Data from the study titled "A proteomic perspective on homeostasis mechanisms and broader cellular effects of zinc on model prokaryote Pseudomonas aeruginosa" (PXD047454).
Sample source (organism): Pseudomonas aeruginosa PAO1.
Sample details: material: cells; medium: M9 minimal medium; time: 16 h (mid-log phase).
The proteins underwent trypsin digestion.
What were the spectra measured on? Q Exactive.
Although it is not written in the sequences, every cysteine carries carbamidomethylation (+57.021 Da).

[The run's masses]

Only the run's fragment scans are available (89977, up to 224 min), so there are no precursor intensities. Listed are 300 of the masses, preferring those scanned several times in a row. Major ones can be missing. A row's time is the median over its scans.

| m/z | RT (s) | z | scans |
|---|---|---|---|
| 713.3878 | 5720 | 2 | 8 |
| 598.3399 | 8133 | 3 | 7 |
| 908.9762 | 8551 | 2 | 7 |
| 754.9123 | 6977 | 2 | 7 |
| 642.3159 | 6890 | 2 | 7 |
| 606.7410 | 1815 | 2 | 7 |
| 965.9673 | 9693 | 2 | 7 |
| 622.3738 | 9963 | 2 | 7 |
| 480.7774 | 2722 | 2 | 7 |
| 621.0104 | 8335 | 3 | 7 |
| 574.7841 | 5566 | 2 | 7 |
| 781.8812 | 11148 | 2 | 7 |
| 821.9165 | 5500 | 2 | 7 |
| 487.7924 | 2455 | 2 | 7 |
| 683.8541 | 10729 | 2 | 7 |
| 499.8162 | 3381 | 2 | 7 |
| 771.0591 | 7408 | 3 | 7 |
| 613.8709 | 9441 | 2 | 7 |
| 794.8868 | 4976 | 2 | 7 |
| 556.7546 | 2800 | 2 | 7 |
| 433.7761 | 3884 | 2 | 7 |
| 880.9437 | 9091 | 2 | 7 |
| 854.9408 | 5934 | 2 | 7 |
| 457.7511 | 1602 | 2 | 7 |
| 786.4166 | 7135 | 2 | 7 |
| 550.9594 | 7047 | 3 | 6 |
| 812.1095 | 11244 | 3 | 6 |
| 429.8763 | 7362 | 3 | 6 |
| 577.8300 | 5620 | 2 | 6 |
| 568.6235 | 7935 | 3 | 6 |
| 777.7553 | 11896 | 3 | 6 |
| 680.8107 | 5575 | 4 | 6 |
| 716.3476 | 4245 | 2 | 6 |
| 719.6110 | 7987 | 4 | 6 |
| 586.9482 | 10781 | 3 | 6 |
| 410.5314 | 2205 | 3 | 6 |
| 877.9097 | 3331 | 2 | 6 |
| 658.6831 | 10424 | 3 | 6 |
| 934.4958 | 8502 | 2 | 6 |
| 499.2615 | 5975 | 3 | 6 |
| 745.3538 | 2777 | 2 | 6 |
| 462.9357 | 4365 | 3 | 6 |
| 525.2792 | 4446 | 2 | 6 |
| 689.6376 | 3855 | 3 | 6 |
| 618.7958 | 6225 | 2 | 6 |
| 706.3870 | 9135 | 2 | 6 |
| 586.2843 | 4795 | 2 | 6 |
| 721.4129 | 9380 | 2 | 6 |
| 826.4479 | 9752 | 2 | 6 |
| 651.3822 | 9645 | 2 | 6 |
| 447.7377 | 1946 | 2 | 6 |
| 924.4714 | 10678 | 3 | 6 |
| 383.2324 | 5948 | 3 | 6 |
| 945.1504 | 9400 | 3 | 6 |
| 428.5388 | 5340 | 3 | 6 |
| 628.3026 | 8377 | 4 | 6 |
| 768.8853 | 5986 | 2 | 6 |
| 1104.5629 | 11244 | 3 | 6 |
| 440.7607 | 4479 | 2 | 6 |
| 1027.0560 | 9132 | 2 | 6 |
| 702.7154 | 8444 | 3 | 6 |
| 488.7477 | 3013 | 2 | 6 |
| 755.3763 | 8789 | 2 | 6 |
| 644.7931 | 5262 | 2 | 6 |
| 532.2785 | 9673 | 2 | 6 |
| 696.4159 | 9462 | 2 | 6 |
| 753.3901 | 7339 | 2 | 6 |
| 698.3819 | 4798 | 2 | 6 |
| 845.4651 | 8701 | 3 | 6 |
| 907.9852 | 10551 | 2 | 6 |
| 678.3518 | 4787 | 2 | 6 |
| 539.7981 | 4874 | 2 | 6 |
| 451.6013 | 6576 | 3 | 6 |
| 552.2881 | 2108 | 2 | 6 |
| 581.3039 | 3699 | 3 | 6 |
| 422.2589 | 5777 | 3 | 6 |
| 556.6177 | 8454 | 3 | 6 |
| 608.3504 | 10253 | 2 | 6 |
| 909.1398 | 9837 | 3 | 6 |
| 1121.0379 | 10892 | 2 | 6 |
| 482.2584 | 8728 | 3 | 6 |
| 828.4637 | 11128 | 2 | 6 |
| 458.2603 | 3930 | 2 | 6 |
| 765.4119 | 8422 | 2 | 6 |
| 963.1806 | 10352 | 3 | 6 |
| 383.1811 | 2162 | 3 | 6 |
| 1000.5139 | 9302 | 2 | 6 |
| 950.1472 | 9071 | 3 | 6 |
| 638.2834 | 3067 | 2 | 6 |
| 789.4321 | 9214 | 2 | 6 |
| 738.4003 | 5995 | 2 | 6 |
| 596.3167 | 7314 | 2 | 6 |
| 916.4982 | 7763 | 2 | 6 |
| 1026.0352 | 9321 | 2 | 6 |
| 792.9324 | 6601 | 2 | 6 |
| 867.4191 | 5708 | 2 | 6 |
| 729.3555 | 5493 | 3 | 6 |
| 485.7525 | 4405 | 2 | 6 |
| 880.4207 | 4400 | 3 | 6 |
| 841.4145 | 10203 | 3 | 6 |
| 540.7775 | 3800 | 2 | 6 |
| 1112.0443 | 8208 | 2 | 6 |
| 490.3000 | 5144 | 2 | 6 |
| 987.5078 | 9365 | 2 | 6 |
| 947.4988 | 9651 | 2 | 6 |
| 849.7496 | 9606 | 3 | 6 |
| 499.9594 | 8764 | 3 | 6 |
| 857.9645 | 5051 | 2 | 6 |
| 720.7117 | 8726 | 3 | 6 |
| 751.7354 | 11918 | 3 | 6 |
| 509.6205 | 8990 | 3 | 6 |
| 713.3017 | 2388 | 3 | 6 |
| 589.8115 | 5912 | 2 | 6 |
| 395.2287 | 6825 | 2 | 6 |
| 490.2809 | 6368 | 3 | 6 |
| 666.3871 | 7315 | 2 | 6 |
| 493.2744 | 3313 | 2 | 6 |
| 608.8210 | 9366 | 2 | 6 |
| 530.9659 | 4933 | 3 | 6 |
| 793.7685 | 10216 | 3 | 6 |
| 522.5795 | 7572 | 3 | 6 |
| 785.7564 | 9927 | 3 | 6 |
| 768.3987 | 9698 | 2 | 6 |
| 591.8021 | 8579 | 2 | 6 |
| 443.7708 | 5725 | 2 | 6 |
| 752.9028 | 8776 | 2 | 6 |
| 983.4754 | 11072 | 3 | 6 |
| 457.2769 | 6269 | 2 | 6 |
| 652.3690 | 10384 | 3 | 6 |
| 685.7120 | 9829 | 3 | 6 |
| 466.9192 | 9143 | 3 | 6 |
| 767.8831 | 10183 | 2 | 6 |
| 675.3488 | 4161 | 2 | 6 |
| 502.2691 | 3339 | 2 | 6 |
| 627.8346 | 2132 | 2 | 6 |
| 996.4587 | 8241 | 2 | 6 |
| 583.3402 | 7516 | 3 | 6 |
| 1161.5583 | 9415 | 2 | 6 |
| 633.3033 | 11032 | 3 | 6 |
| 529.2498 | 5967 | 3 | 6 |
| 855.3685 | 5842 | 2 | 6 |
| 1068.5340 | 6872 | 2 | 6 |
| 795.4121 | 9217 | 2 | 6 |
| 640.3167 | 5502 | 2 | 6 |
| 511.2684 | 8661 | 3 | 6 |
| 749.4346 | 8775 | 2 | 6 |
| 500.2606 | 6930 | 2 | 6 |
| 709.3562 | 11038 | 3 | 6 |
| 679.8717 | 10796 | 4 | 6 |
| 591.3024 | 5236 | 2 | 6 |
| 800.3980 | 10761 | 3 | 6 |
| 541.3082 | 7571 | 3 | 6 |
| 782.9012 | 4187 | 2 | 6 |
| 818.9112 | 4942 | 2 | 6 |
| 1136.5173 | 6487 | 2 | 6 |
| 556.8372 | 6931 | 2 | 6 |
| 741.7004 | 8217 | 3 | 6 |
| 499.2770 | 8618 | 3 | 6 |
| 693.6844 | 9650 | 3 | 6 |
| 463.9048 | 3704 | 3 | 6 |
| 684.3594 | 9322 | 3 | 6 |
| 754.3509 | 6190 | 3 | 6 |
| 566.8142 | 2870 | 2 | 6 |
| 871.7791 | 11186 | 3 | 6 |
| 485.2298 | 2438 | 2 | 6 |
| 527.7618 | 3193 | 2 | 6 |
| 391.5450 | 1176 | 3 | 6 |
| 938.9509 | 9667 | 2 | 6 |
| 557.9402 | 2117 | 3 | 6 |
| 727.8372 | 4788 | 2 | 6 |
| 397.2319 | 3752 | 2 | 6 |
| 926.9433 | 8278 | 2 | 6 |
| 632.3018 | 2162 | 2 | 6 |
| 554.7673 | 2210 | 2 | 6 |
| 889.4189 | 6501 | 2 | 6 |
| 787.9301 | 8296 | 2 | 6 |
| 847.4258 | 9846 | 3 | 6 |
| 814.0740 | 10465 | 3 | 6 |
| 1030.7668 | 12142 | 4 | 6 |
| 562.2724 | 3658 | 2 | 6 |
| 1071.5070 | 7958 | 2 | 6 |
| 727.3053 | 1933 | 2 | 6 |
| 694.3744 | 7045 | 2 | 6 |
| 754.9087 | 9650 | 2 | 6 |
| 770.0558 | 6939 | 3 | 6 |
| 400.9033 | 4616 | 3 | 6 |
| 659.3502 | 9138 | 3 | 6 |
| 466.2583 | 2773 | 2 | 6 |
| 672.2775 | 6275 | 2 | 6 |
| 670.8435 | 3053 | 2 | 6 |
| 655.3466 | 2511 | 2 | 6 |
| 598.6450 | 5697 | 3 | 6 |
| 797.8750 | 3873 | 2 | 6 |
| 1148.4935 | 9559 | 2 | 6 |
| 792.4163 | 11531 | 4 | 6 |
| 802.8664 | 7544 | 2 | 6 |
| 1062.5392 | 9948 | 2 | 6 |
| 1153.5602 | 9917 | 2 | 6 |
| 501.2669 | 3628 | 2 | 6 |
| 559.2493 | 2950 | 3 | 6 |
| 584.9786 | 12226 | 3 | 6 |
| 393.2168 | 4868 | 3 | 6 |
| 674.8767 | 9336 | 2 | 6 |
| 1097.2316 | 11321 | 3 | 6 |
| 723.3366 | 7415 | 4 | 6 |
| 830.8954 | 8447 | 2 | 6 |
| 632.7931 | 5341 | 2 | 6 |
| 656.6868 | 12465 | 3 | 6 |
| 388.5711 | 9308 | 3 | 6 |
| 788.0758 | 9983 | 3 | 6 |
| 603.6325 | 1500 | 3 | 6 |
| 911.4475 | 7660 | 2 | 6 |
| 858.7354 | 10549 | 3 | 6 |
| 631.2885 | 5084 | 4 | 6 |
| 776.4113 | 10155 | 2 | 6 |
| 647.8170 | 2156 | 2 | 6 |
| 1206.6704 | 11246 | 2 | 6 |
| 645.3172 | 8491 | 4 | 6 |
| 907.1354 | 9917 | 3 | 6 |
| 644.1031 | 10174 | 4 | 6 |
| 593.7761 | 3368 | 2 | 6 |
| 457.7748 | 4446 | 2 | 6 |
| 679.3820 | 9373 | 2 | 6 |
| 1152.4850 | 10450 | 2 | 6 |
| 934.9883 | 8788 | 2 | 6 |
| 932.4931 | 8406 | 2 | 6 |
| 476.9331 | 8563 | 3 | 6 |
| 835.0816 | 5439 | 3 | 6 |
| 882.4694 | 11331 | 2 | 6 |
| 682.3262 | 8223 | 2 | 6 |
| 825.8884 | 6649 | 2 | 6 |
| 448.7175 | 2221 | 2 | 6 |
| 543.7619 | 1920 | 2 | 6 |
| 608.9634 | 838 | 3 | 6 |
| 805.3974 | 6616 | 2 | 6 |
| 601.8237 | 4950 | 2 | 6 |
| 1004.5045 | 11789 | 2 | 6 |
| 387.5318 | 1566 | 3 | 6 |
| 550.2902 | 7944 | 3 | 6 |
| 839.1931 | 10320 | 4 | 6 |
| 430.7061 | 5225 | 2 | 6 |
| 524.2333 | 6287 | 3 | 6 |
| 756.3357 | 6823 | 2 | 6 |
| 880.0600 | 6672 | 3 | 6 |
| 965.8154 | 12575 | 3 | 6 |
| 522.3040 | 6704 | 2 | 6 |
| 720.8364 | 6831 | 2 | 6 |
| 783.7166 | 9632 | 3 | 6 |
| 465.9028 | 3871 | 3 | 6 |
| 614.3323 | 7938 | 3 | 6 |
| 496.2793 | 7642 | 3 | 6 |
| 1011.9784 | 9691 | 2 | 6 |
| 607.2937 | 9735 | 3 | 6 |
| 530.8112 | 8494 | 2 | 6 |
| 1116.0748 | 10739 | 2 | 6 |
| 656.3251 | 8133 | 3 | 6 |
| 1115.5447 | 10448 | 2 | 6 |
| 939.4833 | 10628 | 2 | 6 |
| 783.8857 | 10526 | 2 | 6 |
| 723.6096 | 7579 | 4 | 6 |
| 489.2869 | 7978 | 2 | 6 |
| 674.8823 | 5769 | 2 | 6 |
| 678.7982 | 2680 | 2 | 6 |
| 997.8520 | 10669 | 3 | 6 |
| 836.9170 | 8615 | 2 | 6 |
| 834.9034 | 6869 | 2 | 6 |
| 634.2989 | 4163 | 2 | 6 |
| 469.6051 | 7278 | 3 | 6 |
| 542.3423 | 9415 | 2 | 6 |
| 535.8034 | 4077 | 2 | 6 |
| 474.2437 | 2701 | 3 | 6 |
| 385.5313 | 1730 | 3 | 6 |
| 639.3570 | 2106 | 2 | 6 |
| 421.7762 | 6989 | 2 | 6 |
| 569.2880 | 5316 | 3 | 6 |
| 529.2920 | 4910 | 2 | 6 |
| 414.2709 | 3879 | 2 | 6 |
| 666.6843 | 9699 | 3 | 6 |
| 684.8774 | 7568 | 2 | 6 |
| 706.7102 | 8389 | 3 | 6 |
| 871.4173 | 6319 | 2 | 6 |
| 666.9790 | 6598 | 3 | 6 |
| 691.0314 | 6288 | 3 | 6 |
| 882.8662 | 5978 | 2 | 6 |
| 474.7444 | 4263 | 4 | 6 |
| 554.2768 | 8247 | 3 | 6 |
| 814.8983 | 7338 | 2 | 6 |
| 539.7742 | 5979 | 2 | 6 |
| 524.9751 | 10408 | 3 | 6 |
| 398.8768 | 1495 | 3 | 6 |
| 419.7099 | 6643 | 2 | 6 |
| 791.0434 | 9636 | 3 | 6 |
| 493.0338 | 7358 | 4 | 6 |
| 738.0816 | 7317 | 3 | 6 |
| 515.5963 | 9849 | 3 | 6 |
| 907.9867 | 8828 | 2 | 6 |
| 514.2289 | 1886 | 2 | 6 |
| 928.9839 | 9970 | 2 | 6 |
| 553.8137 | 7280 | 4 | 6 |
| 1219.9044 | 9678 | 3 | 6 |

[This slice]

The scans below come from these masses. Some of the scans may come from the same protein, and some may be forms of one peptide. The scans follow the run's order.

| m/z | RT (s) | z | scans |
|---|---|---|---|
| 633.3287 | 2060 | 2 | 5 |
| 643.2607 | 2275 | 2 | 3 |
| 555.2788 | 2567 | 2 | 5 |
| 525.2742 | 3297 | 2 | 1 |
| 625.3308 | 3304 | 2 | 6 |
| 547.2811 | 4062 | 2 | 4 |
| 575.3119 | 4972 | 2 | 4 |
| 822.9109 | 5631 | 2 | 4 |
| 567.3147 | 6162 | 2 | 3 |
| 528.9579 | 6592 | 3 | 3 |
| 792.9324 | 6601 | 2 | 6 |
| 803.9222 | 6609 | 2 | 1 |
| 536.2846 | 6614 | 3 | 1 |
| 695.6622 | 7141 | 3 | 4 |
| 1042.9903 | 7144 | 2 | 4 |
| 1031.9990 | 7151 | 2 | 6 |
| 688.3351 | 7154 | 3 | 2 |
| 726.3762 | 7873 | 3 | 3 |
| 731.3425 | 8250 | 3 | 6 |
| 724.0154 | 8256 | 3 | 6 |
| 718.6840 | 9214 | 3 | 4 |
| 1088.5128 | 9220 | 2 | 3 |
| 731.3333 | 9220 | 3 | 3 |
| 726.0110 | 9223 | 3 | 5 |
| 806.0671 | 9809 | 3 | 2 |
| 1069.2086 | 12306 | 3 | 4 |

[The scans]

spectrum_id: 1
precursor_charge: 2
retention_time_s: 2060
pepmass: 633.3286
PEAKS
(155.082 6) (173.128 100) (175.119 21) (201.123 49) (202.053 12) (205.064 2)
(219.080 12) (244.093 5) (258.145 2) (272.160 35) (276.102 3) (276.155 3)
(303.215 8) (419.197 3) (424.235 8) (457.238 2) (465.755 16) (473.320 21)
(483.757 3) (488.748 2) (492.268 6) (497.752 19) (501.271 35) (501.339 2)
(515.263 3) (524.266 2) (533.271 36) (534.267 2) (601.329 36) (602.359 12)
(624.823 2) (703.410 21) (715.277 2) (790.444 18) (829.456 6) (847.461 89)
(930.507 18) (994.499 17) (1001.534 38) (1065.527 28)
Peak identities: a2 173.13 | y1 175.12 | b2 201.12 | int M[Oxidation]G 205.06 | int AM[Oxidation] 219.08 | b3 272.16 | int AM[Oxidation]G 276.10 | y2 303.22 | b4 419.20 | y8^2 424.24 | y9-64^2 465.76 | y4 473.32 | y9-18^2 488.75 | y9^2 497.75 | y10-64^2 501.27 | y10-18^2 524.27 | y10^2 533.27 | parent-64^2 601.33 | y5 602.36 | parent-17^2 624.82 | y6 703.41 | y7 790.44 | y8-18 829.46 | y8 847.46 | y9 994.50 | y10-64 1001.53 | y10 1065.53
Top hit: SIAM[Oxidation]GSTEGLKR
Confidence: 99%

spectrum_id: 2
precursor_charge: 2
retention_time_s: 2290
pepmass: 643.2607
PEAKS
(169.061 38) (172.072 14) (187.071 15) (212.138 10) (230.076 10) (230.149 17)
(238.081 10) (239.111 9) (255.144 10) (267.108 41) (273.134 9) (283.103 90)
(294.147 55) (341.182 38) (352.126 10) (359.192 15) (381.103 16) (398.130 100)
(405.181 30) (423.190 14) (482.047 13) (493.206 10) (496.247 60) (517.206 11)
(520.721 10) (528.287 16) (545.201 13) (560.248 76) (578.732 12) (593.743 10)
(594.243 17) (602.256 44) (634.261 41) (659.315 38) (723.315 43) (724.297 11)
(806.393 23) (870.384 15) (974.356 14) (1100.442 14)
Peak identities: b2-18 169.06 | int GN 172.07 | b2 187.07 | int ND 230.08 | y2-64 230.15 | int HE-28 239.11 | int HE 267.11 | b3-18 283.10 | y2 294.15 | y3-64 359.19 | b4-18 398.13 | y3-18 405.18 | y3 423.19 | y7^2 493.21 | y4-64 496.25 | b5-18 545.20 | y4 560.25 | y9^2 578.73 | parent-18^2 634.26 | y5-64 659.32 | y5 723.32 | y6 870.38 | b8-18 974.36
Top hit: EGNDFYHEM[Oxidation]K
Confidence: 99%

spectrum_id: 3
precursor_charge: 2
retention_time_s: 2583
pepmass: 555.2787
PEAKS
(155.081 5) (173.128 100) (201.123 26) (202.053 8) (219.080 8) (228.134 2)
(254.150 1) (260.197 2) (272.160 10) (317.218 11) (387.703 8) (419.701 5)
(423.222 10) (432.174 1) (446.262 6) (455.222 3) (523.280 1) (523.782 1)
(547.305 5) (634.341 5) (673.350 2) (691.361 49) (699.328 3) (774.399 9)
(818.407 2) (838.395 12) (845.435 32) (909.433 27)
Relative to scan 1, this peptide measures about 156.10 Da lighter. Shared peaks include scan 1's b2 and b3. Shifted by that mass: that scan's y4 to 317.22 (y3 here), y5 to 446.26 (y4 here), y6 to 547.31 (y5 here), y7 to 634.34 (y6 here), y8 to 691.36 (y7 here).
Peak identities: a2 173.13 | b2 201.12 | int AM[Oxidation] 219.08 | b3-18 254.15 | y2 260.20 | b3 272.16 | y3 317.22 | y8-64^2 387.70 | y8^2 419.70 | y9-64^2 423.22 | y4 446.26 | y9^2 455.22 | parent-64^2 523.28 | parent-64^2 M+1 523.78 | y5 547.31 | y6 634.34 | y7-18 673.35 | y7 691.36 | y8-64 774.40 | y8 838.40 | y9-64 845.44 | y9 909.43
Top hit: SIAM[Oxidation]GSTEGLK
Confidence: 99%

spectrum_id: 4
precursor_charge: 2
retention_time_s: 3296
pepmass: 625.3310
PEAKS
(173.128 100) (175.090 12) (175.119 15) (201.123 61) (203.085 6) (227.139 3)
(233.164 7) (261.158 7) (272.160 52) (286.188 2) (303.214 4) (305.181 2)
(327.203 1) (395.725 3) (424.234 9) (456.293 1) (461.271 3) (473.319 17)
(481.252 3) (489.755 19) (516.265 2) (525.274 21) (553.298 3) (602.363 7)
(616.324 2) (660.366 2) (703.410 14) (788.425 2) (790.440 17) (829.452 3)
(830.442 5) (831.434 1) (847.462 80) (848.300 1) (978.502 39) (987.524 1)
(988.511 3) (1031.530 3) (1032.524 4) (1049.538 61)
Against scan 1, the neutral mass is about 16.00 Da lighter. Shared peaks include that scan's y1, y2, y4, y5, y6, y7, y8 and y8^2. Moved by the same mass, divided by the ion's charge: scan 1's y9 to 978.50, y9^2 to 489.76, y10 to 1049.54, y10^2 to 525.27.
Peak identities: a2 173.13 | int AM-28 175.09 | y1 175.12 | b2 201.12 | int AM 203.09 | b3 272.16 | y2-17 286.19 | y2 303.21 | y7^2 395.73 | y8^2 424.23 | y4-17 456.29 | y4 473.32 | y9^2 489.76 | y10-18^2 516.27 | y10^2 525.27 | y5 602.36 | parent-18^2 616.32 | y6 703.41 | y7 790.44 | y8-18 829.45 | y8-17 830.44 | y8 847.46 | y9 978.50 | y10-18 1031.53 | y10-18 M+1 1032.52 | y10 1049.54
Top hit: SIAMGSTEGLKR
Confidence: 99%

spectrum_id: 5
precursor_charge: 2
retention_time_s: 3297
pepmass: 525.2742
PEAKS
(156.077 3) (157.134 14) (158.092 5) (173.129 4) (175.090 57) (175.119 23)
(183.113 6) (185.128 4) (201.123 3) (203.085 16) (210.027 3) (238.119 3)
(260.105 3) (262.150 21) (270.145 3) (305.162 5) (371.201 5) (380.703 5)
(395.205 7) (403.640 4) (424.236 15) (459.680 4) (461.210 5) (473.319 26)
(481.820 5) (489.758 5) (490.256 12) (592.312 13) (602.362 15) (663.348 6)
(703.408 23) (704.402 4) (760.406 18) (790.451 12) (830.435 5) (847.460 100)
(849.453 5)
Relative to scan 4, the neutral mass is about 200.11 Da lighter. Recurring here: scan 4's y1, y4, y5, y6, y7, y8, y8^2 and y9^2.
Peak identities: y1-17 158.09 | a2 175.09 | y1 175.12 | b2 203.09 | b3 260.11 | y8^2 424.24 | y4 473.32 | y9^2 489.76 | y5 602.36 | y6 703.41 | y7 790.45 | y8-17 830.44 | y8 847.46
Top hit: AMGSTEGLKR
Confidence: 99%

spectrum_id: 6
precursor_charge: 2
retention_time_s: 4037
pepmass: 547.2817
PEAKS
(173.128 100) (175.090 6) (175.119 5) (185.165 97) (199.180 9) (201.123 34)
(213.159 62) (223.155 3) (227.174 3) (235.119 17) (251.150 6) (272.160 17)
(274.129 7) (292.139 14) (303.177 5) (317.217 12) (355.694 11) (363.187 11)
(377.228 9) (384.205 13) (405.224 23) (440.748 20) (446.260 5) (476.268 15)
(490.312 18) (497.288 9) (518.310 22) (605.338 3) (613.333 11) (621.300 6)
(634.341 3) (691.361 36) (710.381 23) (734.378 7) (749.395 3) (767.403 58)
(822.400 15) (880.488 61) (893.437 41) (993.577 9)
Against scan 3, the neutral mass is about 15.99 Da lighter. Shared peaks include that scan's b2, b3, y3, y4, y6 and y7. Moved by the same mass: scan 3's y8 to 822.40, y9 to 893.44.
Peak identities: a2 173.13 | b2 201.12 | b3 272.16 | y3 317.22 | y4 446.26 | y6 634.34 | y7 691.36 | y8 822.40 | y9 893.44
Top hit: SIAMGSTEGLK
Confidence: 99%
Probably co-isolated: VLLGPHISEK/2 at m/z 546.82, with b2 213.16 | y3 363.19 | y4 476.27 | y5 613.33 | y6 710.38 | y7 767.40 | y8 880.49

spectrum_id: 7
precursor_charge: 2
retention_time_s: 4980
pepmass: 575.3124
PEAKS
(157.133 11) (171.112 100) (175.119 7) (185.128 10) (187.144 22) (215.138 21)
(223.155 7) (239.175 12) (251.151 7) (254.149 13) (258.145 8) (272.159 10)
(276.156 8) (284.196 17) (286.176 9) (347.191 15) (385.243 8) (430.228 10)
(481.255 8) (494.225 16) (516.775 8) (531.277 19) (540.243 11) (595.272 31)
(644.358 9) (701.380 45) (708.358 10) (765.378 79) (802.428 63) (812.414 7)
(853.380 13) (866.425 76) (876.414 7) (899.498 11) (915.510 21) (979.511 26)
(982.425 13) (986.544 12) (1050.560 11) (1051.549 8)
Peak identities: int AL-28 157.13 | b2 171.11 | int AL 185.13 | int LT-28 187.14 | int LT 215.14 | int LTG-18 254.15 | y2-18 258.15 | int LTG 272.16 | y2 276.16 | b3 284.20 | int ALT 286.18 | y3 347.19 | b4 385.24 | y4-64 430.23 | y9-18^2 481.26 | y4 494.23 | y10-18^2 516.78 | y5-64 531.28 | y5 595.27 | y6-64 644.36 | y7-64 701.38 | y6 708.36 | y7 765.38 | y8-64 802.43 | y8 866.43 | y9-64 915.51 | y9 979.51 | y10-64 986.54
Top hit: VALTGLTM[Oxidation]AEK
Confidence: 99%

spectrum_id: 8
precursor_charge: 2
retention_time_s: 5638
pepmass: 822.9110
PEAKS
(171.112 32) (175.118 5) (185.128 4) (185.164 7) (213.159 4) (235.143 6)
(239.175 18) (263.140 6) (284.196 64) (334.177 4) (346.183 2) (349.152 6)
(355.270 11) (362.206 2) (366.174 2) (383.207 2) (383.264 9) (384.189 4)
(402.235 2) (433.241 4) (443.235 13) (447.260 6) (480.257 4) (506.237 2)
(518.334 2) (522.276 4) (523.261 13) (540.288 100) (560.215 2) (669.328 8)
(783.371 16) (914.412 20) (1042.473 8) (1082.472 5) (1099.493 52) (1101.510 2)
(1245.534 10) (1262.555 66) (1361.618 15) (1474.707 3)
Peak identities: b2 171.11 | y1 175.12 | int AL 185.13 | int LV-28 185.16 | int LV 213.16 | int VY-28 235.14 | int VY 263.14 | b3 284.20 | y3 346.18 | int YGQ 349.15 | a4 355.27 | int PPGN 366.17 | b4 383.26 | int LVYG 433.24 | y4 443.24 | int ALVY 447.26 | y5-17 523.26 | y5 540.29 | y6 669.33 | y7 783.37 | y8 914.41 | y9 1042.47 | y10-17 1082.47 | y10 1099.49 | y11-17 1245.53 | y11 1262.56 | y12 1361.62 | y13 1474.71
Top hit: VALVYGQMNEPPGNR
Confidence: 99%

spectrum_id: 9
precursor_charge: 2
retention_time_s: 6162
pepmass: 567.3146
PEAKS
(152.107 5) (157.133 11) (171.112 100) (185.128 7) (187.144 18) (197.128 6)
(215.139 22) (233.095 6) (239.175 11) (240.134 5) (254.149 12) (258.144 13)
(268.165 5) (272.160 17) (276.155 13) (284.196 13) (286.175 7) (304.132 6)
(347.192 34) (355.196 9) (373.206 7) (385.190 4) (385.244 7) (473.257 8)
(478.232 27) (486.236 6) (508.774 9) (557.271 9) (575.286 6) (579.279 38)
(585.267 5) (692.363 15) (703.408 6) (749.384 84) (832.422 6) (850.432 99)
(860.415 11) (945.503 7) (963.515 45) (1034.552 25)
Compared with scan 7, this peptide measures about 16.00 Da lighter. Shared peaks include scan 7's b2, b3, b4, y2 and y3. Moved by the same mass: that scan's y4 to 478.23, y5 to 579.28, y6 to 692.36, y7 to 749.38, y8 to 850.43.
Peak identities: int AL-28 157.13 | b2 171.11 | int AL 185.13 | int LT-28 187.14 | int LT-18 197.13 | int LT 215.14 | int TM 233.10 | int LTG-18 254.15 | y2-18 258.14 | int ALT-18 268.17 | int LTG 272.16 | y2 276.16 | b3 284.20 | int ALT 286.18 | int TMA 304.13 | y3 347.19 | int TGLT 373.21 | b4 385.24 | y9-18^2 473.26 | y4 478.23 | y10-18^2 508.77 | y5 579.28 | y6 692.36 | y7 749.38 | y8-18 832.42 | y8 850.43 | y9-18 945.50 | y9 963.52 | y10 1034.55
Top hit: VALTGLTMAEK
Confidence: 99%

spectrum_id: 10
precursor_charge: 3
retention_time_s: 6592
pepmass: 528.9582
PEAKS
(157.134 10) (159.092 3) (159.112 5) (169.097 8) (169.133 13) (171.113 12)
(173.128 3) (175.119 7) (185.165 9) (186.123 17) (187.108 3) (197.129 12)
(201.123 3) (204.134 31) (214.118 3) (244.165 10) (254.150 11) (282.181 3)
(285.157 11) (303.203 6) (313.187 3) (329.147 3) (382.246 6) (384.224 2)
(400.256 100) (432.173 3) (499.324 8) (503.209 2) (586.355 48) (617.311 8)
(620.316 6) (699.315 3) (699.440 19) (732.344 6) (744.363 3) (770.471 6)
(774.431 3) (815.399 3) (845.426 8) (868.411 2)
Peak identities: int VP-28 169.13 | b2 171.11 | int IS-28 173.13 | y2-18 186.12 | y2-17 187.11 | int VP 197.13 | int IS 201.12 | y2 204.13 | int NV 214.12 | int PVG 254.15 | b3 285.16 | y3 303.20 | int GAAI 313.19 | int NVD 329.15 | y4-18 382.25 | b4 384.22 | y4 400.26 | y5 499.32 | y6 586.36 | y7 699.44 | y8 770.47 | b10-18 868.41
Top hit: GLNVDSTGAAISVPVGK
Confidence: 99%

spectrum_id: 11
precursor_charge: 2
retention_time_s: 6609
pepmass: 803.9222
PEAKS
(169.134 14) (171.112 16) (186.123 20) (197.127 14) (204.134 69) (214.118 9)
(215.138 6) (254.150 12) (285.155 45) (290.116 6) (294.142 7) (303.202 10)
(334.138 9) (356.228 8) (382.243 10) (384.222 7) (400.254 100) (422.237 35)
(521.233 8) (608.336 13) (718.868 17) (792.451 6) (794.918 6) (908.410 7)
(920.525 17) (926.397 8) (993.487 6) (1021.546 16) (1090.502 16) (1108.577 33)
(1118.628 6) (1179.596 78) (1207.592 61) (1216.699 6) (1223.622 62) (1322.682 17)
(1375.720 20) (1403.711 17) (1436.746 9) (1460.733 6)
Peak identities: no ion series assigned
Top hit: no confident match

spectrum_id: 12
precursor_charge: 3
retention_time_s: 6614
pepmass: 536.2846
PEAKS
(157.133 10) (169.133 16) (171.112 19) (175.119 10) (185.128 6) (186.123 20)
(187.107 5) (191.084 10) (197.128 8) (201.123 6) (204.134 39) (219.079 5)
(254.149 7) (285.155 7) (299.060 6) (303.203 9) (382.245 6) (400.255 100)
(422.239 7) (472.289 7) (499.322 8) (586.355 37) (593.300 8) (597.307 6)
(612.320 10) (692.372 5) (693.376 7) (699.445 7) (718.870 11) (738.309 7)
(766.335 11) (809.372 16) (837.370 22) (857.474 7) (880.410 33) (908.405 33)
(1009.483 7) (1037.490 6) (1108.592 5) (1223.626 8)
Relative to scan 10, this peptide measures about 21.98 Da heavier. The peaks in common include that scan's b2, b3, y2, y3, y4, y5, y6 and y7.
Peak identities: int AI-28 157.13 | int VP-28 169.13 | b2 171.11 | int AI 185.13 | y2-18 186.12 | y2-17 187.11 | int VP 197.13 | int IS 201.12 | y2 204.13 | int PVG 254.15 | b3 285.16 | y3 303.20 | y4-18 382.25 | y4 400.26 | y5 499.32 | y6 586.36 | y13^2 612.32 | y7 699.45 | y15^2 718.87 | b8 766.34 | a9 809.37 | b9 837.37 | a10 880.41 | b10 908.41 | y13 1223.63
Top hit: GLNVDSTGAAISVPVGK plus a sodium ion in place of a proton (+21.982 Da), site not determined
Confidence: 90%

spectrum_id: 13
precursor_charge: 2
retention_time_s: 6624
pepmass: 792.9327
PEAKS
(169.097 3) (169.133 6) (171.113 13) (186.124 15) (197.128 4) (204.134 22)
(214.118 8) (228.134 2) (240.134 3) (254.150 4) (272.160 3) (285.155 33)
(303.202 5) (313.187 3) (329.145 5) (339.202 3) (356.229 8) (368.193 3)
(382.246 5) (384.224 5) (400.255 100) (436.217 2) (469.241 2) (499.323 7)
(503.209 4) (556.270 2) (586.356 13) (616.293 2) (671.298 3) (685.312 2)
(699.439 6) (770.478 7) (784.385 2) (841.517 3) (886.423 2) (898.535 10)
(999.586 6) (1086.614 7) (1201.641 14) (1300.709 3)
Same neutral mass as scan 10, in a different charge state. Recurring here: scan 10's b4, y2, y3, y4, y5, y6, y7 and y8.
Peak identities: int VP-28 169.13 | b2 171.11 | y2-18 186.12 | int VP 197.13 | y2 204.13 | int NV 214.12 | int LN 228.13 | int PVG 254.15 | int AIS 272.16 | b3 285.16 | y3 303.20 | int GAAI 313.19 | int NVD 329.15 | a4 356.23 | y4-18 382.25 | b4 384.22 | y4 400.26 | y5 499.32 | y6 586.36 | y7 699.44 | y8 770.48 | y9 841.52 | b10 886.42 | y10 898.54 | y11 999.59 | y12 1086.61 | y13 1201.64 | y14 1300.71
Top hit: GLNVDSTGAAISVPVGK
Confidence: 99%

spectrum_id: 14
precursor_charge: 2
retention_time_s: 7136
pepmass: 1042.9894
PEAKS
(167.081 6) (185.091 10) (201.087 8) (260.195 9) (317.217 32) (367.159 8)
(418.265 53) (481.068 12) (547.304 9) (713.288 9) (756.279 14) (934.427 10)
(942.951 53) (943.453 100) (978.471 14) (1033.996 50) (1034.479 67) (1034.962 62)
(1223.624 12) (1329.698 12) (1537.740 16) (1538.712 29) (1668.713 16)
Peak identities: int PS-18 167.08 | int PS 185.09 | b2 201.09 | y2 260.20 | y3 317.22 | b4-18 367.16 | y4 418.27 | y5 547.30 | b7 756.28 | y18-17^2 934.43 | y18^2 942.95 | y18^2 M+1 943.45 | y19^2 978.47 | parent-18^2 1034.00 | parent-17^2 1034.48 | y13 1329.70 | y15 1537.74
Top hit: EAPSYADQAGGNELLETGIK with a sodium ion in place of a proton (+21.982 Da); the site is not settled
Confidence: 40%

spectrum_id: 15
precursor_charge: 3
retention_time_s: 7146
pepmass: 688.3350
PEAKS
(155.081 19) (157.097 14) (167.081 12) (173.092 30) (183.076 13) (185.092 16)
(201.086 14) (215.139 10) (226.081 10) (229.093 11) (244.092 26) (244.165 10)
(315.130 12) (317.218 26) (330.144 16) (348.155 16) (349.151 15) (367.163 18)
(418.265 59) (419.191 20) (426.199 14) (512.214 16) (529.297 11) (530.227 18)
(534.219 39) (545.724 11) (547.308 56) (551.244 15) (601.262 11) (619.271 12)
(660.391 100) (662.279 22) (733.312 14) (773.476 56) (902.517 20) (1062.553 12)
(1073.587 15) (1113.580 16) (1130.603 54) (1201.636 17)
Peak identities: int PS-28 157.10 | int PS-18 167.08 | a2 173.09 | b2-18 183.08 | int PS 185.09 | b2 201.09 | int GGN 229.09 | int DQ 244.09 | int ADQ 315.13 | y3 317.22 | int PSY-18 330.14 | int PSY 348.16 | b4-18 367.16 | y4 418.27 | int APSY 419.19 | y5-18 529.30 | b5-18 530.23 | int PSYAD 534.22 | y5 547.31 | b6-18 601.26 | b6 619.27 | y6 660.39 | int PSYADQ 662.28 | y7 773.48 | y8 902.52 | y10 1073.59 | y11-17 1113.58 | y11 1130.60 | y12 1201.64
Top hit: EAPSYADQAGGNELLETGIK
Confidence: 99%

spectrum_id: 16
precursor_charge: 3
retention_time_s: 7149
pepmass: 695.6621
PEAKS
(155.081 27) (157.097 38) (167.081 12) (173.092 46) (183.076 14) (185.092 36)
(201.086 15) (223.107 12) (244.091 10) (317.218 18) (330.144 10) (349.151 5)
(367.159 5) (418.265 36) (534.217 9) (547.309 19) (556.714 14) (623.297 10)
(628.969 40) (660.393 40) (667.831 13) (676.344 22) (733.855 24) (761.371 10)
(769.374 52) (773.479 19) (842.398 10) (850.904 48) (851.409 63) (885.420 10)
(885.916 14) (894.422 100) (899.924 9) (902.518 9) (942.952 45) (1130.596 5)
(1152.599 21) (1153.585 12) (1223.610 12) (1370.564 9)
Compared with scan 15, the neutral mass is about 21.98 Da heavier. Shared peaks include scan 15's b2, y3, y4, y5, y6 and y7. Moved by the same mass: scan 15's y11 to 1152.60, y12 to 1223.61.
Peak identities: int PS-28 157.10 | int PS-18 167.08 | a2 173.09 | b2-18 183.08 | int PS 185.09 | b2 201.09 | int DQ 244.09 | y3 317.22 | b4-18 367.16 | y4 418.27 | int PSYAD 534.22 | y5 547.31 | y18^3 628.97 | y6 660.39 | y13-17^2 667.83 | y13^2 676.34 | y14^2 733.86 | y15^2 769.37 | y7 773.48 | y16-17^2 842.40 | y16^2 850.90 | y16^2 M+1 851.41 | y17-18^2 885.42 | y17-17^2 885.92 | y17^2 894.42 | y18^2 942.95 | y11 1152.60 | y12 1223.61
Top hit: EAPSYADQAGGNELLETGIK plus a sodium ion in place of a proton (+21.982 Da), site not determined
Confidence: 90%

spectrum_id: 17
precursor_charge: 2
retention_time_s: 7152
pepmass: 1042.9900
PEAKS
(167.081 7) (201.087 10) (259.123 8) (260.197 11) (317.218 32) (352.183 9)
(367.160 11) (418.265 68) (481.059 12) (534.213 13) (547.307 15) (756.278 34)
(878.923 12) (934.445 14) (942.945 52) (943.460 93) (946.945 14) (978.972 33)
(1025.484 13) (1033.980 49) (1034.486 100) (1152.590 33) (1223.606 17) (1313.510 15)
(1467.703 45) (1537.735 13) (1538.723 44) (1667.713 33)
Peak identities: b2 201.09 | y2 260.20 | y3 317.22 | b4-18 367.16 | y4 418.27 | y5 547.31 | y18-17^2 934.45 | y18^2 942.95 | parent-18^2 1033.98 | parent-17^2 1034.49 | y11 1152.59 | y12 1223.61 | y15 1537.74 | b16 1667.71
Top hit: EAPSYADQAGGNELLETGIK plus a sodium ion in place of a proton (+21.982 Da), site not determined
Confidence: 40%

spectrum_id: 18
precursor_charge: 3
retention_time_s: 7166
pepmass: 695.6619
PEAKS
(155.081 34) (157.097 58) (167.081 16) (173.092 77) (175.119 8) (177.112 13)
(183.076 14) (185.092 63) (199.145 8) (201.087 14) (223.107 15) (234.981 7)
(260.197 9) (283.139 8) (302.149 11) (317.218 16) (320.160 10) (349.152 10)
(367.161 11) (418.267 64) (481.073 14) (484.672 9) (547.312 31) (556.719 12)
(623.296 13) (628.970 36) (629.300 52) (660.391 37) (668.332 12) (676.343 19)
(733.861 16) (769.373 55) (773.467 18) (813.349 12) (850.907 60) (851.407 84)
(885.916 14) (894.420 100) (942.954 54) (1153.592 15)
The same precursor as scan 16 and at about the same time. Shared peaks include that scan's y7, y13^2, y14^2, y15^2, y16^2, y17^2, y18^2 and y18^3.
Peak identities: int PS-28 157.10 | int PS-18 167.08 | a2 173.09 | b2-18 183.08 | int PS 185.09 | b2 201.09 | y2 260.20 | y3 317.22 | b4-18 367.16 | y4 418.27 | y5 547.31 | y18^3 628.97 | y18^3 M+1 629.30 | y6 660.39 | y13^2 676.34 | y14^2 733.86 | y15^2 769.37 | y7 773.47 | y16^2 850.91 | y16^2 M+1 851.41 | y17-17^2 885.92 | y17^2 894.42 | y18^2 942.95
Top hit: EAPSYADQAGGNELLETGIK + a sodium ion in place of a proton (+21.982 Da) (site open)
Confidence: 90%

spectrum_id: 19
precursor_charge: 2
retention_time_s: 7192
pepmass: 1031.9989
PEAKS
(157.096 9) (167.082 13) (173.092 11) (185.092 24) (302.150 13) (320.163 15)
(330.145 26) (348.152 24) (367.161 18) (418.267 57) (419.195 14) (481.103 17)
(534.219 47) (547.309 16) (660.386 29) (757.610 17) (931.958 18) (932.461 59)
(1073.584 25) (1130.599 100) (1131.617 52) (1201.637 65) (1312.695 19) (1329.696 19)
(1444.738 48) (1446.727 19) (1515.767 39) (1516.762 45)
The same neutral mass as scan 15, at another charge. Recurring here: that scan's y4, y5, y6, y10, y11 and y12.
Peak identities: int PS-28 157.10 | int PS-18 167.08 | a2 173.09 | int PS 185.09 | b4-18 367.16 | y4 418.27 | int APSY 419.20 | int PSYAD 534.22 | y5 547.31 | y6 660.39 | y18^2 931.96 | y10 1073.58 | y11 1130.60 | y12 1201.64 | y13-17 1312.70 | y13 1329.70 | y14 1444.74 | y15 1515.77 | y15 M+1 1516.76
Top hit: EAPSYADQAGGNELLETGIK
Confidence: 99%

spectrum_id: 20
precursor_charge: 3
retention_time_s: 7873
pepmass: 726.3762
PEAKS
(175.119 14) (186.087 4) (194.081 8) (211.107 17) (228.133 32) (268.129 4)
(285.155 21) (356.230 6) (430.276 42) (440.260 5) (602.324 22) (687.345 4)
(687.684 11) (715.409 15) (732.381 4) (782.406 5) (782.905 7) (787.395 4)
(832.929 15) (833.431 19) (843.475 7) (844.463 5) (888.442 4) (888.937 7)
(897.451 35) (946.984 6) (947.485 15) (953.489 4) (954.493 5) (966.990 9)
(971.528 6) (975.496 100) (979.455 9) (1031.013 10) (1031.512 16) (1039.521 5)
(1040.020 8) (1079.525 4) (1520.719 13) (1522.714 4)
Peak identities: y1 175.12 | int QG 186.09 | b2-17 211.11 | b2 228.13 | b3-17 268.13 | b3 285.16 | y3-17 356.23 | y4 430.28 | y6 602.32 | y7 715.41 | y14^2 782.41 | y14^2 M+1 782.91 | y15^2 832.93 | y15^2 M+1 833.43 | y16-18^2 888.44 | y16-17^2 888.94 | y16^2 897.45 | y17^2 946.98 | y9-17 954.49 | y18-17^2 966.99 | y9 971.53 | y18^2 975.50 | y19-17^2 1031.01 | y19-17^2 M+1 1031.51 | y19^2 1039.52 | y19^2 M+1 1040.02
Top hit: VQGVETTLEVQQQLGDGVVR with a sodium ion in place of a proton (+21.982 Da) (unlocalised)
Confidence: 90%

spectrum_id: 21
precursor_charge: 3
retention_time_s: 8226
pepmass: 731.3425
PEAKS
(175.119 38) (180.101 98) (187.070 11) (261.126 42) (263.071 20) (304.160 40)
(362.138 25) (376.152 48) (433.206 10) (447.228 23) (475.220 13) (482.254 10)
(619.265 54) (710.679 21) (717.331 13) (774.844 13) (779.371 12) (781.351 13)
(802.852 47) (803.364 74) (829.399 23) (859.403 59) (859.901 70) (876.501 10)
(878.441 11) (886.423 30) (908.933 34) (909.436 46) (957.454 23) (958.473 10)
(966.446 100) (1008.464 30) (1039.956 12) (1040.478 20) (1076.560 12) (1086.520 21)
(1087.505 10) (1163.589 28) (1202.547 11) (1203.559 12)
Peak identities: y1 175.12 | int GE 187.07 | b2 261.13 | y2 304.16 | int M[Oxidation]DV 362.14 | b3 376.15 | y3 433.21 | a4 447.23 | b4 475.22 | y5 619.27 | y13^2 717.33 | y15^2 802.85 | y7 829.40 | y16^2 859.40 | y16^2 M+1 859.90 | y8 886.42 | y17^2 908.93 | y17^2 M+1 909.44 | y9 957.45 | y18^2 966.45 | y19^2 1039.96
Top hit: IM[Oxidation]DVLGNPIDEAGPIGEEER with a sodium ion in place of a proton (+21.982 Da); the site is not settled
Confidence: 90%

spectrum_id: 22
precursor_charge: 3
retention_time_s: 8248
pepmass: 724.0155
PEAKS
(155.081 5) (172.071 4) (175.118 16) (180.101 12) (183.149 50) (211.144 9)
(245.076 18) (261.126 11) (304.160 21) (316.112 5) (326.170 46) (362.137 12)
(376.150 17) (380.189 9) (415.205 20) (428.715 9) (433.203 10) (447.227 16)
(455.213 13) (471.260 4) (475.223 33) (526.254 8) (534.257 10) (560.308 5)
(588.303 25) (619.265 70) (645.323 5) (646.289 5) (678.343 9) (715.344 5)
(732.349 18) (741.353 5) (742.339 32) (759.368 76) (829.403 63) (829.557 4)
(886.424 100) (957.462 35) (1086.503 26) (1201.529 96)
Compared with scan 21, the neutral mass is about 21.98 Da lighter. Shared peaks include scan 21's b4, y1, y2, y3, y5, y7, y8 and y9.
Peak identities: int GP 155.08 | int GN 172.07 | y1 175.12 | int PI-28 183.15 | int PI 211.14 | int DE 245.08 | b2 261.13 | y2 304.16 | int DEA 316.11 | int PID 326.17 | int M[Oxidation]DV 362.14 | b3 376.15 | y7^2 415.21 | y3 433.20 | a4 447.23 | int PIDE 455.21 | b4 475.22 | a5 560.31 | b5 588.30 | y5 619.27 | b6 645.32 | y6 732.35 | b7-18 741.35 | b7-17 742.34 | b7 759.37 | y7 829.40 | y8 886.42 | y9 957.46 | y10 1086.50 | y11 1201.53
Top hit: IM[Oxidation]DVLGNPIDEAGPIGEEER
Confidence: 99%

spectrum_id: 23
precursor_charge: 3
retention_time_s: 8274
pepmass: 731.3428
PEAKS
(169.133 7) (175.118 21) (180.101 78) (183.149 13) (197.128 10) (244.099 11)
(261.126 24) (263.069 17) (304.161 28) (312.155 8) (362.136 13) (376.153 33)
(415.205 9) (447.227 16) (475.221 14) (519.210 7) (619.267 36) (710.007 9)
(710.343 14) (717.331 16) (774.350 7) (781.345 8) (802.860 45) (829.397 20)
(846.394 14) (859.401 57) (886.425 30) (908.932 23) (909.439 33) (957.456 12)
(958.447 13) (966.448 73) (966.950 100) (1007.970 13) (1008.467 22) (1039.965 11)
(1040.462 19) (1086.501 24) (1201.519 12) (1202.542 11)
The same precursor as scan 21. The peaks in common include scan 21's y8, y9, y13^2, y15^2, y16^2, y17^2, y18^2 and y19^2.
Peak identities: y1 175.12 | b2-64 197.13 | b2 261.13 | int M[Oxidation]D 263.07 | y2 304.16 | b3-64 312.16 | int M[Oxidation]DV 362.14 | b3 376.15 | y7^2 415.21 | a4 447.23 | b4 475.22 | y5 619.27 | parent-64^3 710.01 | parent-64^3 M+1 710.34 | y13^2 717.33 | y14^2 774.35 | y15^2 802.86 | y7 829.40 | y16^2 859.40 | y8 886.43 | y17^2 908.93 | y17^2 M+1 909.44 | y9 957.46 | y18^2 966.45 | y18^2 M+1 966.95 | y19-64^2 1007.97 | y19-64^2 M+1 1008.47 | y19^2 1039.97 | y19^2 M+1 1040.46 | y10 1086.50
Top hit: IM[Oxidation]DVLGNPIDEAGPIGEEER plus a sodium ion in place of a proton (+21.982 Da), site not determined
Confidence: 90%

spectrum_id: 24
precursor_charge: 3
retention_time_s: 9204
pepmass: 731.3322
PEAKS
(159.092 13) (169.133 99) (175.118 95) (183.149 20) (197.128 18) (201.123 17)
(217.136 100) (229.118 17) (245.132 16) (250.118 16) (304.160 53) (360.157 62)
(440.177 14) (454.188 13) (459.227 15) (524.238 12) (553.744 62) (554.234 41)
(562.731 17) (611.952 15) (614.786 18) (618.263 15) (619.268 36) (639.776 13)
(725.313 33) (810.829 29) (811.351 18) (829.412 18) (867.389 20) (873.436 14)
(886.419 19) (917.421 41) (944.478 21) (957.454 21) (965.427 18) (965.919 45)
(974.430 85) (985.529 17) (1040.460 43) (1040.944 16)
Relative to scan 22, this peptide measures about 21.95 Da heavier. Shared peaks include that scan's y1, y2, y5, y7, y8 and y9.
Peak identities: y1 175.12 | int ID-28 201.12 | a2 217.14 | int ID 229.12 | b2 245.13 | y2 304.16 | b3 360.16 | b4 459.23 | y10^2 562.73 | y5 619.27 | y13^2 725.31 | y15^2 810.83 | y7 829.41 | y16^2 867.39 | y8 886.42 | y9 957.45 | y18-18^2 965.43 | y18-17^2 965.92 | y18^2 974.43
Top hit: IMDVLGNPIDEAGPIGEEER + a calcium ion in place of two protons (+37.947 Da) (site open)
Confidence: 90%

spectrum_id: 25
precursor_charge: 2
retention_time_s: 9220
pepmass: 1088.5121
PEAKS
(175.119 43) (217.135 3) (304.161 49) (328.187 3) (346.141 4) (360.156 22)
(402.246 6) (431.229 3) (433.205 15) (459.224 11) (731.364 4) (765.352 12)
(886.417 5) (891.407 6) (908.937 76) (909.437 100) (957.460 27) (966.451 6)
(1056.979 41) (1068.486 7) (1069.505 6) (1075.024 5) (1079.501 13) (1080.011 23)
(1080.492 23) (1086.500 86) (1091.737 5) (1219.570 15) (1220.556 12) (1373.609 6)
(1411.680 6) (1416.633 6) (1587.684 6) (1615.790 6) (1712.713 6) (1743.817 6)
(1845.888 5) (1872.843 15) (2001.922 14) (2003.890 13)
Peak identities: y1 175.12 | a2 217.14 | y2 304.16 | int DVL 328.19 | int MDV 346.14 | b3 360.16 | a4 431.23 | y3 433.21 | b4 459.22 | y14-18^2 765.35 | y8 886.42 | y17^2 908.94 | y17^2 M+1 909.44 | y9 957.46 | y18^2 966.45 | y10-18 1068.49 | parent-18^2 1079.50 | parent-17^2 1080.01 | y10 1086.50 | b11 1219.57 | y13-17 1416.63 | y15-17 1587.68 | b17 1743.82 | b18 1872.84 | b19 2001.92
Top hit: IMDVLGNPIDEAGPIGEEER, carrying a sodium ion in place of a proton (+21.982 Da) at an undetermined site
Confidence: 40%

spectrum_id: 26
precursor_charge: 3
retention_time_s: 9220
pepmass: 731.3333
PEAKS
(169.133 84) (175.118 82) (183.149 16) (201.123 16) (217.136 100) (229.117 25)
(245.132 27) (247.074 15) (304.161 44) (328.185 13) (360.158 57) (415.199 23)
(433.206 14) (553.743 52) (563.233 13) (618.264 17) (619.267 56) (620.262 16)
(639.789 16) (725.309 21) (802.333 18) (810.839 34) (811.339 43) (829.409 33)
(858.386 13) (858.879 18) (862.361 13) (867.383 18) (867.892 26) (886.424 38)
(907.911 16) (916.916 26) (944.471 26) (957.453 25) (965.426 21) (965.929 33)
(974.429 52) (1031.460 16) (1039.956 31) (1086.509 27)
Same precursor as scan 24 and at about the same time. A modification may sit on another residue here, which would move the fragments between the two sites. Shared peaks include that scan's y5, y7, y8, y9, y13^2, y15^2, y16^2 and y18^2.
Peak identities: y1 175.12 | a2 217.14 | b2 245.13 | int MD 247.07 | y2 304.16 | int DVL 328.19 | b3 360.16 | y7^2 415.20 | y3 433.21 | y5 619.27 | y13^2 725.31 | y15-17^2 802.33 | y15^2 810.84 | y15^2 M+1 811.34 | y7 829.41 | y16-18^2 858.39 | y16-17^2 858.88 | y16^2 867.38 | y16^2 M+1 867.89 | y8 886.42 | y17-18^2 907.91 | y17^2 916.92 | y9 957.45 | y18-18^2 965.43 | y18-17^2 965.93 | y18^2 974.43 | y19^2 1039.96 | y10 1086.51
Top hit: IMDVLGNPIDEAGPIGEEER plus a calcium ion in place of two protons (+37.947 Da), site not determined
Confidence: 90%

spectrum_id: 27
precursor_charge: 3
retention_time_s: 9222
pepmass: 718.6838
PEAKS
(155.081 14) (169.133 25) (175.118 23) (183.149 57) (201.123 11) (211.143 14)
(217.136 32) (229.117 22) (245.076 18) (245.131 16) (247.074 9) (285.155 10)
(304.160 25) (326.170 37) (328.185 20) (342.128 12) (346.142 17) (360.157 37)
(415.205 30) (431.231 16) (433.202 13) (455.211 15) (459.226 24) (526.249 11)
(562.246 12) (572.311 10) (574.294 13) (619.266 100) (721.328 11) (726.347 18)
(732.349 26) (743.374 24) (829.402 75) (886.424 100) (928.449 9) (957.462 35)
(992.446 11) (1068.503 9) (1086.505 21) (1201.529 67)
Compared with scan 22, the neutral mass is about 16.00 Da lighter. Recurring here: that scan's y5, y6, y7, y7^2, y8, y9, y10 and y11. Shifted by that mass: that scan's b2 to 245.13, b3 to 360.16, b4 to 459.23, b5 to 572.31, b7 to 743.37.
Peak identities: int GP 155.08 | y1 175.12 | int PI-28 183.15 | int PI 211.14 | a2 217.14 | int DE 245.08 | b2 245.13 | int MD 247.07 | int LGN 285.16 | y2 304.16 | int PID 326.17 | int MDV 346.14 | b3 360.16 | y7^2 415.21 | a4 431.23 | y3 433.20 | int PIDE 455.21 | b4 459.23 | int PIDEA 526.25 | y4 562.25 | b5 572.31 | y5 619.27 | b7-17 726.35 | y6 732.35 | b7 743.37 | y7 829.40 | y8 886.42 | y9 957.46 | y10 1086.51 | y11 1201.53
Top hit: IMDVLGNPIDEAGPIGEEER
Confidence: 99%
Probably co-isolated: VEVVTPEDYMGDVM[Oxidation]GDLNR/3 at m/z 718.99, with b2 229.12 | b3 328.19 | y5 574.29 | y6 721.33 | y9 992.45

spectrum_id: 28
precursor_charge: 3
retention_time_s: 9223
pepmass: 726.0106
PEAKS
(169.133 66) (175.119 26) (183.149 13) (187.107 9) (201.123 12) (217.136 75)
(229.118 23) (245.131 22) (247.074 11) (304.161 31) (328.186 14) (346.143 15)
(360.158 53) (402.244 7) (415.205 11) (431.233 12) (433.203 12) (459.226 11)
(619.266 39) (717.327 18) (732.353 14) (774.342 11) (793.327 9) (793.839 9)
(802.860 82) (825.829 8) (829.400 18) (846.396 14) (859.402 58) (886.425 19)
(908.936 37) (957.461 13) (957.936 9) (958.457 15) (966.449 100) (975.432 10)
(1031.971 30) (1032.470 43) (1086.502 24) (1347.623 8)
Compared with scan 21, this peptide measures about 16.00 Da lighter. Recurring here: scan 21's y7, y8, y9, y13^2, y15^2, y16^2, y17^2 and y18^2. Moved by the same mass, divided by the ion's charge: that scan's b2 to 245.13, b3 to 360.16, b4 to 459.23, y19^2 to 1031.97.
Peak identities: y1 175.12 | a2 217.14 | b2 245.13 | int MD 247.07 | y2 304.16 | int DVL 328.19 | int MDV 346.14 | b3 360.16 | y7^2 415.21 | a4 431.23 | y3 433.20 | b4 459.23 | y5 619.27 | y13^2 717.33 | y6 732.35 | y14^2 774.34 | y15^2 802.86 | y7 829.40 | y16^2 859.40 | y8 886.43 | y17^2 908.94 | y9 957.46 | y18-17^2 957.94 | y9 M+1 958.46 | y18^2 966.45 | y19^2 1031.97 | y19^2 M+1 1032.47 | y10 1086.50 | b13 1347.62
Top hit: IMDVLGNPIDEAGPIGEEER with a sodium ion in place of a proton (+21.982 Da) (unlocalised)
Confidence: 90%

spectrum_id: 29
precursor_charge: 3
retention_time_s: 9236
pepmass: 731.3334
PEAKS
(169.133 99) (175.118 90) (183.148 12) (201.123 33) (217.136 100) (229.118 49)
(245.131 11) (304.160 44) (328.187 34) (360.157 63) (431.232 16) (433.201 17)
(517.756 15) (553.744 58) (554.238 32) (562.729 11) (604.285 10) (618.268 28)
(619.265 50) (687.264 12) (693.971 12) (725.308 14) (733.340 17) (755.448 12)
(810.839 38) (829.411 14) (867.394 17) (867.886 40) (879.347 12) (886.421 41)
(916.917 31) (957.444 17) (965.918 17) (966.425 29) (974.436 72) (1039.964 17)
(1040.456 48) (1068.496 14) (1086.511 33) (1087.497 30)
The same precursor as scan 26 and at about the same time. Recurring here: scan 26's y8, y10, y13^2, y15^2, y16^2, y17^2, y18^2 and y19^2.
Peak identities: y1 175.12 | a2 217.14 | b2 245.13 | y2 304.16 | int DVL 328.19 | b3 360.16 | y3 433.20 | y5 619.27 | y13^2 725.31 | y15^2 810.84 | y7 829.41 | y16^2 867.39 | y8 886.42 | y17^2 916.92 | y18-17^2 965.92 | y18-17^2 M+1 966.43 | y18^2 974.44 | y19^2 1039.96 | y10-18 1068.50 | y10 1086.51
Top hit: IMDVLGNPIDEAGPIGEEER + a calcium ion in place of two protons (+37.947 Da) (site open)
Confidence: 90%

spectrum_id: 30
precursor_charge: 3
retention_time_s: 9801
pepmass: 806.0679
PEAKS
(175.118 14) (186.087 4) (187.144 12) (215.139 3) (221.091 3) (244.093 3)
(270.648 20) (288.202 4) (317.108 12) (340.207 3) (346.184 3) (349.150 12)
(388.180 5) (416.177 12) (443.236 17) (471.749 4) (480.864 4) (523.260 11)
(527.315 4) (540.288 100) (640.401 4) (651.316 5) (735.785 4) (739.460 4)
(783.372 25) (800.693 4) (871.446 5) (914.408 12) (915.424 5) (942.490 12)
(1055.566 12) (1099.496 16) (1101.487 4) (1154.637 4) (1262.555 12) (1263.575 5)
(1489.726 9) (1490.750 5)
Relative to scan 8, this peptide measures about 771.37 Da heavier. Shared peaks include that scan's y1, y3, y4, y5, y7, y8, y10 and y11. Shifted by that mass: that scan's b2 to 942.49 (b9 here), b3 to 1055.57 (b10 here), b4 to 1154.64 (b11 here).
Peak identities: y1 175.12 | int GQ 186.09 | int YG 221.09 | int NE 244.09 | y5^2 270.65 | b3 317.11 | y3 346.18 | int YGQ 349.15 | a4 388.18 | b4 416.18 | y4 443.24 | b9^2 471.75 | y5-17 523.26 | y5 540.29 | y6-18 651.32 | y7 783.37 | b8 871.45 | y8 914.41 | b9 942.49 | b10 1055.57 | y10 1099.50 | b11 1154.64 | y11 1262.56
Top hit: DSNVLDKVALVYGQMNEPPGNR
Confidence: 99%

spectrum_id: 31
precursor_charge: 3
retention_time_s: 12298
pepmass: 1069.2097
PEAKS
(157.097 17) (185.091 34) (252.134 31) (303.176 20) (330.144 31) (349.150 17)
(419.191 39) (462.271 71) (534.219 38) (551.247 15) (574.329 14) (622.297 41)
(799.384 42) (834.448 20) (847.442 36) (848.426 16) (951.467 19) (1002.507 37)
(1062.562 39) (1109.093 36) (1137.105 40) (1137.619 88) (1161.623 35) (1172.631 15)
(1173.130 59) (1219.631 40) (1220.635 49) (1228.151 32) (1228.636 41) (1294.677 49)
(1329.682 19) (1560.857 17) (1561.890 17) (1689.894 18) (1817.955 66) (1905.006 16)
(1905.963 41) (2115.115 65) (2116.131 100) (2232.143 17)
Peak identities: int APSY 419.19 | y4 462.27 | int PSYAD 534.22 | y5 622.30 | y7 834.45 | y28^3 1002.51 | y9 1062.56 | y21^2 1137.11 | y10 1161.62 | y22^2 1172.63 | y23-17^2 1228.15 | y25^2 1329.68 | y14 1560.86 | y15 1689.89
Top hit: EAPSYADQAGGNELLETGIKVIDLVCPFAK
Confidence: 90%

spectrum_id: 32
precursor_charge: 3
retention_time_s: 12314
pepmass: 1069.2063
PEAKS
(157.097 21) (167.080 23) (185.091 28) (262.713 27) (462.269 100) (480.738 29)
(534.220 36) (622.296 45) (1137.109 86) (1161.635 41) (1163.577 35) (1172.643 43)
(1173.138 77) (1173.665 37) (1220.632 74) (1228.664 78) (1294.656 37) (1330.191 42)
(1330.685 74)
Same precursor as scan 31 and at about the same time. Shared peaks include scan 31's y4, y5, y10, y21^2 and y22^2.
Peak identities: y4 462.27 | int PSYAD 534.22 | y5 622.30 | y21^2 1137.11 | y10 1161.64 | y22^2 1172.64 | y22^2 M+1 1173.14
Top hit: EAPSYADQAGGNELLETGIKVIDLVCPFAK
Confidence: 60%

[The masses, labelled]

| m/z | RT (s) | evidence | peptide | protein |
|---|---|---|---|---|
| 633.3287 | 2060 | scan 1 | SIAM[Oxidation]GSTEGLKR | atpD |
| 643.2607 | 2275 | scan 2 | EGNDFYHEM[Oxidation]K | atpD |
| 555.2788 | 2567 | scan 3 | SIAM[Oxidation]GSTEGLK | atpD |
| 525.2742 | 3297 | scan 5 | AMGSTEGLKR | atpD |
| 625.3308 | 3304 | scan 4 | SIAMGSTEGLKR | atpD |
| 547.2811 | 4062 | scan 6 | SIAMGSTEGLK | atpD |
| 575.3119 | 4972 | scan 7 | VALTGLTM[Oxidation]AEK | atpD |
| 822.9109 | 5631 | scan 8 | VALVYGQMNEPPGNR | atpD |
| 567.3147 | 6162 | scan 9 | VALTGLTMAEK | atpD |
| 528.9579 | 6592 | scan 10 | GLNVDSTGAAISVPVGK | atpD |
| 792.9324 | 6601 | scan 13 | GLNVDSTGAAISVPVGK | atpD |
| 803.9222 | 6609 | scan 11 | unassigned | - |
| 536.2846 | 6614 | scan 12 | GLNVDSTGAAISVPVGK and a sodium ion in place of a proton (+21.982 Da), position not fixed by the fragments | atpD |
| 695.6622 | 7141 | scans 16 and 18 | EAPSYADQAGGNELLETGIK and a sodium ion in place of a proton (+21.982 Da), position not fixed by the fragments | atpD |
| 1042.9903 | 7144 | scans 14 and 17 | EAPSYADQAGGNELLETGIK with a sodium ion in place of a proton (+21.982 Da); the site is not settled (only a guess) | atpD, if the peptide is right |
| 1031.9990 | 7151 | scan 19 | EAPSYADQAGGNELLETGIK | atpD |
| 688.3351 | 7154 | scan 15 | EAPSYADQAGGNELLETGIK | atpD |
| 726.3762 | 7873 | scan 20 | VQGVETTLEVQQQLGDGVVR plus a sodium ion in place of a proton (+21.982 Da), site not determined | atpD |
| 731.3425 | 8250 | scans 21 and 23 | IM[Oxidation]DVLGNPIDEAGPIGEEER and a sodium ion in place of a proton (+21.982 Da), position not fixed by the fragments | atpD |
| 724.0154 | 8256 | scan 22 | IM[Oxidation]DVLGNPIDEAGPIGEEER | atpD |
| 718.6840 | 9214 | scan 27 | IMDVLGNPIDEAGPIGEEER | atpD |
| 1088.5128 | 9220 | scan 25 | IMDVLGNPIDEAGPIGEEER with a sodium ion in place of a proton (+21.982 Da) (unlocalised) (only a guess) | atpD, if the peptide is right |
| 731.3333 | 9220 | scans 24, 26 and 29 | IMDVLGNPIDEAGPIGEEER, carrying a calcium ion in place of two protons (+37.947 Da) at an undetermined site | atpD |
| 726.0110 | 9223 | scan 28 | IMDVLGNPIDEAGPIGEEER + a sodium ion in place of a proton (+21.982 Da) (site open) | atpD |
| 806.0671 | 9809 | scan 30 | DSNVLDKVALVYGQMNEPPGNR | atpD |
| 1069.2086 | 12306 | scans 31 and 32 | EAPSYADQAGGNELLETGIKVIDLVCPFAK | atpD |

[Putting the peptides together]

- Scans 1, 2, 3, 4, 5, 6, 7, 8, 9, 10, 12, 13, 15, 16, 18, 19, 20, 21, 22, 23, 24, 26, 27, 28, 29, 30 and 31: 12 peptides of ATP synthase subunit beta (atpD, Q9HT20). These scans cover residues 32-80, 86-105, 111-140, 184-215 and 218-228 of its 458 residues. Scans 14, 17, 25 and 32 may belong here too.